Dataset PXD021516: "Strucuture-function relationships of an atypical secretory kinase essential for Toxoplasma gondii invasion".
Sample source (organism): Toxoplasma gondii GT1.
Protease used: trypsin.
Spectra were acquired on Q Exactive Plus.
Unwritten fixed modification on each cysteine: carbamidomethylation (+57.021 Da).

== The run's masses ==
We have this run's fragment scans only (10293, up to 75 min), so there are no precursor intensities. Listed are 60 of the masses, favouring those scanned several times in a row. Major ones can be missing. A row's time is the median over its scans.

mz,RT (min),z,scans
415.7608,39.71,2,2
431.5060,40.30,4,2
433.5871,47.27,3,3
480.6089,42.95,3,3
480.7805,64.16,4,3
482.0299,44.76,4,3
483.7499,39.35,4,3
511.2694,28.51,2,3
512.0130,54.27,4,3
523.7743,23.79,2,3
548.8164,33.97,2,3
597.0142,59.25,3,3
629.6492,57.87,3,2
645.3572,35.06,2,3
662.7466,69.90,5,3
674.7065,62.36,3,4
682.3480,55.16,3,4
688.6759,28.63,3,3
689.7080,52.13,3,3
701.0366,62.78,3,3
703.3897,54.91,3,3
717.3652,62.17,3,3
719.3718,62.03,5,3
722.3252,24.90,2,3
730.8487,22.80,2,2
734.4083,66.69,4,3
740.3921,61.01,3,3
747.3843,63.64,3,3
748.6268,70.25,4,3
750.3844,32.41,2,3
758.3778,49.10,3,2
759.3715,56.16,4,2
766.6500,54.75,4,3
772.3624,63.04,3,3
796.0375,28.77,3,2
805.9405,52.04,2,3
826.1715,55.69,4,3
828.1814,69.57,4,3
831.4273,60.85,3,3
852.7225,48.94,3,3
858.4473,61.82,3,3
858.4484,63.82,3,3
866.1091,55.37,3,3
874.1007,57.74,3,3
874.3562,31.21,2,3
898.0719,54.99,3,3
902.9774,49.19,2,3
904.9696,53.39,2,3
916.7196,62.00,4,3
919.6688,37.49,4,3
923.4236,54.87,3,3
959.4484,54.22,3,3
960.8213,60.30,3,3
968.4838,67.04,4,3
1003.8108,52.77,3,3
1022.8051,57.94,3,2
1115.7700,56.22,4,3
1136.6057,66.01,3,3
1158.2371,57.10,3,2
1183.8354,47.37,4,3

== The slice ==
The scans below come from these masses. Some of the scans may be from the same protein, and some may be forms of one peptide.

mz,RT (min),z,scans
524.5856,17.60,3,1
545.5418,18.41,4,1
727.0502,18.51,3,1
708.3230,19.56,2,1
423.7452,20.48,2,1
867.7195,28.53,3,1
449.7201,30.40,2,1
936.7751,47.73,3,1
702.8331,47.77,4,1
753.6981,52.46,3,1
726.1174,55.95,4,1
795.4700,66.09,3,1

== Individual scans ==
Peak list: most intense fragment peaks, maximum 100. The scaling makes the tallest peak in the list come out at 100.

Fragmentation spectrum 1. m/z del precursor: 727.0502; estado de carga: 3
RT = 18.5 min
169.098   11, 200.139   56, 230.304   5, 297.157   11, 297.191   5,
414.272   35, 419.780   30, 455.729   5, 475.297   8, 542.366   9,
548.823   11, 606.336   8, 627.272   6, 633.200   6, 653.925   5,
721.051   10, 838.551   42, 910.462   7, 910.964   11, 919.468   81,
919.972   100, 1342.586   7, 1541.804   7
What each peak is:
- y4, 414.272
- y5, 542.366
- y8, 838.551
- y8^2, 419.780
- y10^2, 548.823
- y11^2, 606.336
- y18^2, 919.468
- y9-18^2, 475.297
- y18-18^2, 910.462
- y18-17^2, 910.964
- precursor-18^3, 721.051
- internal PA, 169.098
- internal AK, 200.139
- internal PAQ, 297.157
- internal AKP, 297.191
- y18^2 isotope, 919.972
Hits:
  AAAKPAQSAGDDEEPAKKPAVK (0.90)
Protein: Putative elongation factor 1-gamma (TGGT1_300140, A0A125YG44)

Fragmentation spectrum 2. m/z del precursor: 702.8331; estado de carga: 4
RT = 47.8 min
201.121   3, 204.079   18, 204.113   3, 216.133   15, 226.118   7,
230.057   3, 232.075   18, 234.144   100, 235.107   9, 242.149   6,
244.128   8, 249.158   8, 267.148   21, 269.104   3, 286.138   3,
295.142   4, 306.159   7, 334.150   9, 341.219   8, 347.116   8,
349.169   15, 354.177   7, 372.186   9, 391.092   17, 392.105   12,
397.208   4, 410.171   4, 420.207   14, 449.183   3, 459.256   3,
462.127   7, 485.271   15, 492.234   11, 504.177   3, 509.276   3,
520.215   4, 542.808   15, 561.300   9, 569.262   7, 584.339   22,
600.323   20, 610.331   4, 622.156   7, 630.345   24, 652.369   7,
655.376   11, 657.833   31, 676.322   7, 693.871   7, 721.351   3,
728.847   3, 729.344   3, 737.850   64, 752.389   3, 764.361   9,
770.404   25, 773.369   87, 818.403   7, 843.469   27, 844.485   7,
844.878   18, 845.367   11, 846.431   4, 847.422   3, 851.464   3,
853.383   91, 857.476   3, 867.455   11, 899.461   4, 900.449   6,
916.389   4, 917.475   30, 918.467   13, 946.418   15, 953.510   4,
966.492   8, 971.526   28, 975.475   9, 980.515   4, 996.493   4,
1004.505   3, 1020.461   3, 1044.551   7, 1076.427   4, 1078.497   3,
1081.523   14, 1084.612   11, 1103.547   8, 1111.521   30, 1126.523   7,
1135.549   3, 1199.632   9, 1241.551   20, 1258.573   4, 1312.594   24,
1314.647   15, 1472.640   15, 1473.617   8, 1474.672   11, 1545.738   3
What each peak is:
- y2, 234.144
- y3, 349.169
- y4, 420.207
- y5^2, 267.148
- y6, 630.345
- y8, 843.469
- y9, 971.526
- y10, 1084.612
- y10^2, 542.808
- y11, 1199.632
- y11^2, 600.323
- y12, 1314.647
- y12^2, 657.833
- y13, 1474.672
- y13^2, 737.850
- y13^3, 492.234
- y14, 1545.738
- y14^2, 773.369
- y15^2, 853.383
- y15^3, 569.262
- y16^2, 946.418
- b2, 244.128
- b3, 372.186
- b4, 485.271
- b5, 584.339
- b6, 655.376
- b7, 770.404
- b8, 917.475
- b9, 1103.547
- y9-18, 953.510
- y13-18^2, 728.847
- y13-17^2, 729.344
- y14-18^2, 764.361
- y15-17^2, 844.878
- b2-18, 226.118
- b3-18, 354.177
- b7-18, 752.389
- b8-18, 899.461
- b8-17, 900.449
- a2, 216.133
- internal CA-28, 204.079
- internal CA, 232.075
- internal QL, 242.149
- internal VAD, 286.138
- internal QLV, 341.219
- internal WC, 347.116
- internal CDD, 391.092
- internal CAC, 392.105
- internal PIAD, 397.208
- internal DFW, 449.183
- internal ACDD, 462.127
- internal CDDI, 504.177
- internal ADFW, 520.215
Hits:
  DKQLVADFWCACDDIQGRPIADSK (0.99)
Protein: Putative elongation factor 1-gamma (TGGT1_300140, A0A125YG44)

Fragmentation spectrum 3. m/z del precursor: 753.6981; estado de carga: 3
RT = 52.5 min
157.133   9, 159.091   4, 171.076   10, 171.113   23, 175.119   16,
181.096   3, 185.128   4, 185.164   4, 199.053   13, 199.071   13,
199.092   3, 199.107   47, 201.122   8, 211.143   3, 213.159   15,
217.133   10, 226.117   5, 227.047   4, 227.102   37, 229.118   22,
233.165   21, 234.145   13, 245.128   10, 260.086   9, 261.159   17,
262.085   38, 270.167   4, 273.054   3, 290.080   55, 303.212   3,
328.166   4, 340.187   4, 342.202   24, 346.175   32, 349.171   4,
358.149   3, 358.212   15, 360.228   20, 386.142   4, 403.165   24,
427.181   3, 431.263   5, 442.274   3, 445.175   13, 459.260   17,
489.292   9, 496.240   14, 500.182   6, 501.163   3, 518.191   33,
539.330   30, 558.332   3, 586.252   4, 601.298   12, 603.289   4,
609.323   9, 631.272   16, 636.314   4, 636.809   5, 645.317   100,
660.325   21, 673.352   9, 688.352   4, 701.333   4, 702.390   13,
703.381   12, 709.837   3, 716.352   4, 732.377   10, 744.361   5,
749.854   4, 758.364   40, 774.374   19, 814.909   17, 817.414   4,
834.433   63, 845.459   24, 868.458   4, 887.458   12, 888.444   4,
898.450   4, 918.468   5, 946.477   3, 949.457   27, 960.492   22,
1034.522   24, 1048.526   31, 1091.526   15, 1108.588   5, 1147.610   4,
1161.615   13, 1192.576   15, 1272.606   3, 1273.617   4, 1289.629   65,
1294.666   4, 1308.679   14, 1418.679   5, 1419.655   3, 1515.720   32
What each peak is:
- y1, 175.119
- y2, 303.212
- y3, 489.292
- y5, 732.377
- y6, 845.459
- y7, 960.492
- y8, 1091.526
- y9, 1192.576
- y10, 1289.629
- y10^2, 645.317
- y11, 1418.679
- y11^2, 709.837
- y12, 1515.720
- y12^2, 758.364
- y13^2, 814.909
- b2, 290.080
- b3, 403.165
- b4, 518.191
- b5, 631.272
- b6, 744.361
- y10-17, 1272.606
- y10-18^2, 636.314
- y10-17^2, 636.809
- y11-17^2, 701.333
- y12-17^2, 749.854
- b4-18, 500.182
- a2, 262.085
- internal PT-28, 171.113
- internal PT-18, 181.096
- internal PT, 199.107
- internal LD-28, 201.122
- internal LP, 211.143
- internal PE, 227.102
- internal LD, 229.118
- internal LPE, 340.187
- internal LDL, 342.202
- internal PTMD, 445.175
- imm W, 159.091
- y10-17 isotope, 1273.617
Hits:
  CELDLLPEPTMDLNEWKR (0.99)
Protein: Putative elongation factor 1-gamma (TGGT1_300140, A0A125YG44)

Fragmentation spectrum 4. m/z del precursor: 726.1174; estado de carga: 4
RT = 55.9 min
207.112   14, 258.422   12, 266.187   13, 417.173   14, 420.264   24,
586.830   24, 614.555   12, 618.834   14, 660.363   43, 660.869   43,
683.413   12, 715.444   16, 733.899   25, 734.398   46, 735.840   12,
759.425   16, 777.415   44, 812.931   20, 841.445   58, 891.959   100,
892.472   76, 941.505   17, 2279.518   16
What each peak is:
- y7, 683.413
- y8^2, 420.264
- y11^2, 586.830
- y12^2, 660.363
- y13^2, 733.899
- y14^2, 777.415
- y15^2, 812.931
- y16^2, 841.445
- y17^2, 891.959
- y18^2, 941.505
- y12^2 isotope, 660.869
Hits:
  ATEQAEDKFVTGASFFAFDRPLAAVGR (0.90)
Protein: Peptidase family T4 protein (TGGT1_232060, S7WBQ0)

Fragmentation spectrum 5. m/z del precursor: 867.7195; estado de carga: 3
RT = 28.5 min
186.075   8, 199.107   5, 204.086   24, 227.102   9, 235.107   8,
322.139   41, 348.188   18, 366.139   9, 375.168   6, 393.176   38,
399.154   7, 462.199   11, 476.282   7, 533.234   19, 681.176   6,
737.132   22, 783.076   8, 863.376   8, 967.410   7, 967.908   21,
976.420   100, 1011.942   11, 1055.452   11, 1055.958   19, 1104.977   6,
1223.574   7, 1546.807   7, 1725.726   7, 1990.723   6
What each peak is:
- y3, 348.188
- y4, 476.282
- y11, 1223.574
- y16, 1725.726
- y16^2, 863.376
- y18^2, 976.420
- y19^2, 1011.942
- y20^2, 1055.452
- y21^2, 1104.977
- b3, 322.139
- b4, 393.176
- y18-18^2, 967.410
- y18-17^2, 967.908
- b4-18, 375.168
- internal PE-28, 199.107
- internal PE, 227.102
- internal AY, 235.107
- internal PEGD, 399.154
- y20^2 isotope, 1055.958
Hits:
  SAYAVSAPEGDSNESSDEESLKNSK (0.90)
Protein: Transmembrane protein (TGGT1_267740, A0A125YM99)

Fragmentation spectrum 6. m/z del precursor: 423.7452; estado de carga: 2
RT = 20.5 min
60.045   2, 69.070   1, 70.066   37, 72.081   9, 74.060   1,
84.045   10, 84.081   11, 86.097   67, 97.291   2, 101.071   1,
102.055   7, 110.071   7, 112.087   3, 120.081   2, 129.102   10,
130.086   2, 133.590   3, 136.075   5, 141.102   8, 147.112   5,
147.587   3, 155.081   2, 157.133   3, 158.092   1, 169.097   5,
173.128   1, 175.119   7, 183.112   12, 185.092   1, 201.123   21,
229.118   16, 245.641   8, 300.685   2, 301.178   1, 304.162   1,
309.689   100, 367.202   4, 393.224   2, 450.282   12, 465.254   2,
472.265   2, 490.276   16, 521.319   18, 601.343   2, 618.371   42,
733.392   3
What each peak is:
- y1, 147.112
- y3, 450.282
- y4, 521.319
- y5, 618.371
- y5^2, 309.689
- y6, 733.392
- y6^2, 367.202
- b2, 229.118
- y1-18, 129.102
- y1-17, 130.086
- y5-17, 601.343
- y5-17^2, 301.178
- a2, 201.123
- internal PA-28, 141.102
- internal PA, 169.097
- internal PAFR, 472.265
- imm P, 70.066
- imm K-17, 84.081
- imm L/I, 86.097
- imm R-17, 112.087
- imm F, 120.081
Hits:
  IDPAFRK (0.98)
Protein: Putative elongation factor 1-gamma (TGGT1_300140, A0A125YG44)

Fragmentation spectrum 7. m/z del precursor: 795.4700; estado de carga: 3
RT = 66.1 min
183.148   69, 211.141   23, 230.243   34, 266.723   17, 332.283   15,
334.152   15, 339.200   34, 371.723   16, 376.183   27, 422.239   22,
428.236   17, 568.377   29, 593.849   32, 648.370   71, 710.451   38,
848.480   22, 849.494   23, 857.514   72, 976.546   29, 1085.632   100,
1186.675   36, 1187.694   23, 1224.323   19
What each peak is:
- y6, 648.370
- y8, 848.480
- y9, 976.546
- y11, 1186.675
- y11^2, 593.849
- b5, 568.377
- b7, 710.451
- b8, 857.514
- b10, 1085.632
- b2-17, 211.141
- b3-17, 339.200
- internal FLD, 376.183
Hits:
  KVQLVAAFLDLPLQTVPFTVGK (0.90)
Protein: Putative elongation factor 1-gamma (TGGT1_300140, A0A125YG44)

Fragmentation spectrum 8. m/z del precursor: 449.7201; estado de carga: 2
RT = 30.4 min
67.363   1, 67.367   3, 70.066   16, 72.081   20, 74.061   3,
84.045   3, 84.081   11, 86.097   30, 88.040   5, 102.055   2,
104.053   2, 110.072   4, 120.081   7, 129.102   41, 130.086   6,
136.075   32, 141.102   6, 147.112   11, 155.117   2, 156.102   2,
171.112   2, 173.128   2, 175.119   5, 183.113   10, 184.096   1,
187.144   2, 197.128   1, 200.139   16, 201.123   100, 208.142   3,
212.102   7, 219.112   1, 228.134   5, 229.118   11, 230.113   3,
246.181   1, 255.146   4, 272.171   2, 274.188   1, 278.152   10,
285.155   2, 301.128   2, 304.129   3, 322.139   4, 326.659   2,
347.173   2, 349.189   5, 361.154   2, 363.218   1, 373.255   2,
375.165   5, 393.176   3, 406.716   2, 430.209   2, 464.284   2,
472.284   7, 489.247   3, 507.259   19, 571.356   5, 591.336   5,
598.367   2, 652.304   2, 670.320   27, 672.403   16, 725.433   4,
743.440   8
What each peak is:
- y1, 147.112
- y2, 278.152
- y3, 349.189
- y5, 507.259
- y6, 670.320
- b2, 229.118
- y1-18, 129.102
- y1-17, 130.086
- y5-18, 489.247
- y6-18, 652.304
- y6-18^2, 326.659
- a1, 88.040
- a2, 201.123
- internal GTA-18, 212.102
- internal GTA, 230.113
- internal YGT-18, 304.129
- internal YGT, 322.139
- internal GTAM, 361.154
- internal YGTA, 393.176
- imm T, 74.061
- imm K-17, 84.081
- imm L/I, 86.097
- imm M, 104.053
- imm Y, 136.075
Hits:
  DLYGTAMK (0.99)
Protein: Putative elongation factor 1-gamma (TGGT1_300140, A0A125YG44)

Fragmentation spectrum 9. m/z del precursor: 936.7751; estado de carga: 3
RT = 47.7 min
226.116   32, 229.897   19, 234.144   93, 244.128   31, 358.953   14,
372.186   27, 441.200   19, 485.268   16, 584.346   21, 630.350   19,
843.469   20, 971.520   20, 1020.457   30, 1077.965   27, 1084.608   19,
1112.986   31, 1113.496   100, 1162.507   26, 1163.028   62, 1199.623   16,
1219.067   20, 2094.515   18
The same neutral mass as scan 2, in a different charge state and at about the same time. Shared peaks include that scan's b4, b5, y2, y6, y8, y9, y10 and y11.
What each peak is:
- y2, 234.144
- y6, 630.350
- y8, 843.469
- y9, 971.520
- y10, 1084.608
- y11, 1199.623
- y19^2, 1112.986
- y20^2, 1162.507
- y21^2, 1219.067
- b2, 244.128
- b3, 372.186
- b4, 485.268
- b5, 584.346
- b2-18, 226.116
Hits:
  DKQLVADFWCACDDIQGRPIADSK (0.90)
Protein: Putative elongation factor 1-gamma (TGGT1_300140, A0A125YG44)

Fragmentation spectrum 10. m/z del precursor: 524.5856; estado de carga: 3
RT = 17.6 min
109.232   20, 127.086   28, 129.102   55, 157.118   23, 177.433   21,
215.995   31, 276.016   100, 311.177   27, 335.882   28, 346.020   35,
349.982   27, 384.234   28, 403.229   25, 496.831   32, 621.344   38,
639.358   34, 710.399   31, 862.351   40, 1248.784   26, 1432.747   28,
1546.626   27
What each peak is:
- y8, 862.351
- b4, 384.234
- b7, 639.358
- b8, 710.399
- b7-18, 621.344
- b7-18^2, 311.177
Hits:
  RVAGPASAPESDSGDR (0.60)
Protein: Peptidase family T4 protein (TGGT1_232060, S7WBQ0), if the peptide is right

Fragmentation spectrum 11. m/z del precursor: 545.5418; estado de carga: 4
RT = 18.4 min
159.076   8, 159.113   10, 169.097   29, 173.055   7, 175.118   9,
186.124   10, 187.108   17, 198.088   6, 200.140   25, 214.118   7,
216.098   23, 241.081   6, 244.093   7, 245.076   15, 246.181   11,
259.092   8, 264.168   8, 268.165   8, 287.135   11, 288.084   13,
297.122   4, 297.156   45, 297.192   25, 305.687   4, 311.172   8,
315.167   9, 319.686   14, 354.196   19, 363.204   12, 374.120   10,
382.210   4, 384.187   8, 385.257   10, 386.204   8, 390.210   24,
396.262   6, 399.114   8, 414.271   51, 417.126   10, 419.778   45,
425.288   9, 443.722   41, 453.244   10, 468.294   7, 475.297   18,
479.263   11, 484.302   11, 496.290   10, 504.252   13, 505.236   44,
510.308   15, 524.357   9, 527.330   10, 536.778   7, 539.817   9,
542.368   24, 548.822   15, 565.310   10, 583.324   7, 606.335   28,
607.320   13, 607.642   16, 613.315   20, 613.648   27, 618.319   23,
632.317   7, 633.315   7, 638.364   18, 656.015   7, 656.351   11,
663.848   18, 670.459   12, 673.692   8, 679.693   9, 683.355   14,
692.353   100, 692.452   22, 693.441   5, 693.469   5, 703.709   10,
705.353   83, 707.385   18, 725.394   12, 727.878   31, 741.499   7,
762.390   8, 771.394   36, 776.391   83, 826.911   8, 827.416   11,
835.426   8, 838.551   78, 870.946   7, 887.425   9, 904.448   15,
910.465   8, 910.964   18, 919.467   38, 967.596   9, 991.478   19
The same neutral mass as scan 1, in a different charge state and at about the same time. Recurring here: scan 1's y4, y5, y8, y8^2, y10^2, y11^2 and y18^2.
What each peak is:
- y2, 246.181
- y3^2, 159.113
- y4, 414.271
- y5, 542.368
- y6, 670.459
- y7, 741.499
- y8, 838.551
- y8^2, 419.778
- y9, 967.596
- y9^2, 484.302
- y10^2, 548.822
- y11^2, 606.335
- y12^2, 663.848
- y13^2, 692.353
- y14^2, 727.878
- y15^2, 771.394
- y16^2, 835.426
- y17^2, 870.946
- y18^2, 919.467
- y18^3, 613.315
- y19^3, 656.015
- y20^3, 679.693
- b3, 214.118
- b6, 510.308
- b7, 638.364
- b7^2, 319.686
- b8, 725.394
- b8^2, 363.204
- y4-18, 396.262
- y9-18^2, 475.297
- y10-18^2, 539.817
- y13-18^2, 683.355
- y15-18^2, 762.390
- y16-17^2, 826.911
- y18-18^2, 910.465
- y18-17^2, 910.964
- b7-17^2, 311.172
- b8-18, 707.385
- b8-18^2, 354.196
- b9-17^2, 390.210
- a3, 186.124
- internal SA, 159.076
- internal PA, 169.097
- internal GD, 173.055
- internal QS-18, 198.088
- internal AK, 200.140
- internal QS, 216.098
- internal EE-18, 241.081
- internal AGD, 244.093
- internal DE, 245.076
- internal EE, 259.092
- internal PAV, 268.165
- internal AQS, 287.135
- internal GDD, 288.084
- internal PAQ, 297.156
- internal AKP, 297.192
- internal DEE, 374.120
- internal PAQS, 384.187
- internal GDDE, 417.126
- internal PAKK, 425.288
- y18^3 isotope, 613.648
- y19^3 isotope, 656.351
- y16-17^2 isotope, 827.416
Hits:
  AAAKPAQSAGDDEEPAKKPAVK (0.99)
Protein: Putative elongation factor 1-gamma (TGGT1_300140, A0A125YG44)

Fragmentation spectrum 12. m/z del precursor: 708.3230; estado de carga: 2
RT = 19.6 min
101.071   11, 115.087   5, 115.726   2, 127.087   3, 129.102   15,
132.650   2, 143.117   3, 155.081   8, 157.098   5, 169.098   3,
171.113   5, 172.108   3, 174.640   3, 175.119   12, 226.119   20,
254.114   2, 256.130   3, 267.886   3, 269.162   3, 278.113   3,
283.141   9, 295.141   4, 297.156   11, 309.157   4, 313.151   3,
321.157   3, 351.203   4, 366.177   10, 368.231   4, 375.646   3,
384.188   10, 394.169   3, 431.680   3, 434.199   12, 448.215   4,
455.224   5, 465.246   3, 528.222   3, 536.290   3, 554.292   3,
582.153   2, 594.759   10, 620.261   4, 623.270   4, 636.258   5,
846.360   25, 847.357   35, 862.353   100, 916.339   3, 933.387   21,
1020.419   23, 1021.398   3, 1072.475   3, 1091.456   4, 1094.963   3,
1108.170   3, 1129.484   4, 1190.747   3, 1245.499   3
What each peak is:
- y1, 175.119
- y4, 434.199
- y6, 636.258
- y8, 862.353
- y8^2, 431.680
- y9, 933.387
- y10, 1020.419
- y11, 1091.456
- y12^2, 594.759
- y13^2, 623.270
- b2, 171.113
- b7, 554.292
- b6-18, 465.246
- a2, 143.117
- internal GP-28, 127.087
- internal GP, 155.081
- internal PA, 169.098
- internal AGP, 226.119
- internal PAS, 256.130
- internal AGPA, 297.156
- internal GPAS, 313.151
Hits:
  VAGPASAPESDSGDR (0.99)
Protein: Peptidase family T4 protein (TGGT1_232060, S7WBQ0)

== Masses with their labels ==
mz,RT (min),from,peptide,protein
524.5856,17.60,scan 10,RVAGPASAPESDSGDR (uncertain),"Peptidase family T4 protein (S7WBQ0), if the peptide is right"
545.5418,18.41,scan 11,AAAKPAQSAGDDEEPAKKPAVK,Putative elongation factor 1-gamma (A0A125YG44)
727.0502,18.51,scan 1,AAAKPAQSAGDDEEPAKKPAVK,Putative elongation factor 1-gamma (A0A125YG44)
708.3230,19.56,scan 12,VAGPASAPESDSGDR,Peptidase family T4 protein (S7WBQ0)
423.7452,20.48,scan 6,IDPAFRK,Putative elongation factor 1-gamma (A0A125YG44)
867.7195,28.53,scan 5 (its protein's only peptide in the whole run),SAYAVSAPEGDSNESSDEESLKNSK,Transmembrane protein (A0A125YM99) (rests on one peptide)
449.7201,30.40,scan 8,DLYGTAMK,Putative elongation factor 1-gamma (A0A125YG44)
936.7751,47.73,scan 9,DKQLVADFWCACDDIQGRPIADSK,Putative elongation factor 1-gamma (A0A125YG44)
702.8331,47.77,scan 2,DKQLVADFWCACDDIQGRPIADSK,Putative elongation factor 1-gamma (A0A125YG44)
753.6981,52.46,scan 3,CELDLLPEPTMDLNEWKR,Putative elongation factor 1-gamma (A0A125YG44)
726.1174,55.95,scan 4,ATEQAEDKFVTGASFFAFDRPLAAVGR,Peptidase family T4 protein (S7WBQ0)
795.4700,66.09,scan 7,KVQLVAAFLDLPLQTVPFTVGK,Putative elongation factor 1-gamma (A0A125YG44)

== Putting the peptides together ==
- Scans 1, 2, 3, 6, 7, 8, 9 and 11: 6 peptides of Putative elongation factor 1-gamma (TGGT1_300140, A0A125YG44). These scans cover residues 14-35, 214-253, 260-267, 309-315 and 368-391 of its 394 residues.
- Scans 4 and 12: 2 peptides of Peptidase family T4 protein (TGGT1_232060, S7WBQ0). These scans cover residues 47-73 and 182-196 of its 469 residues. Scan 10 may belong here too.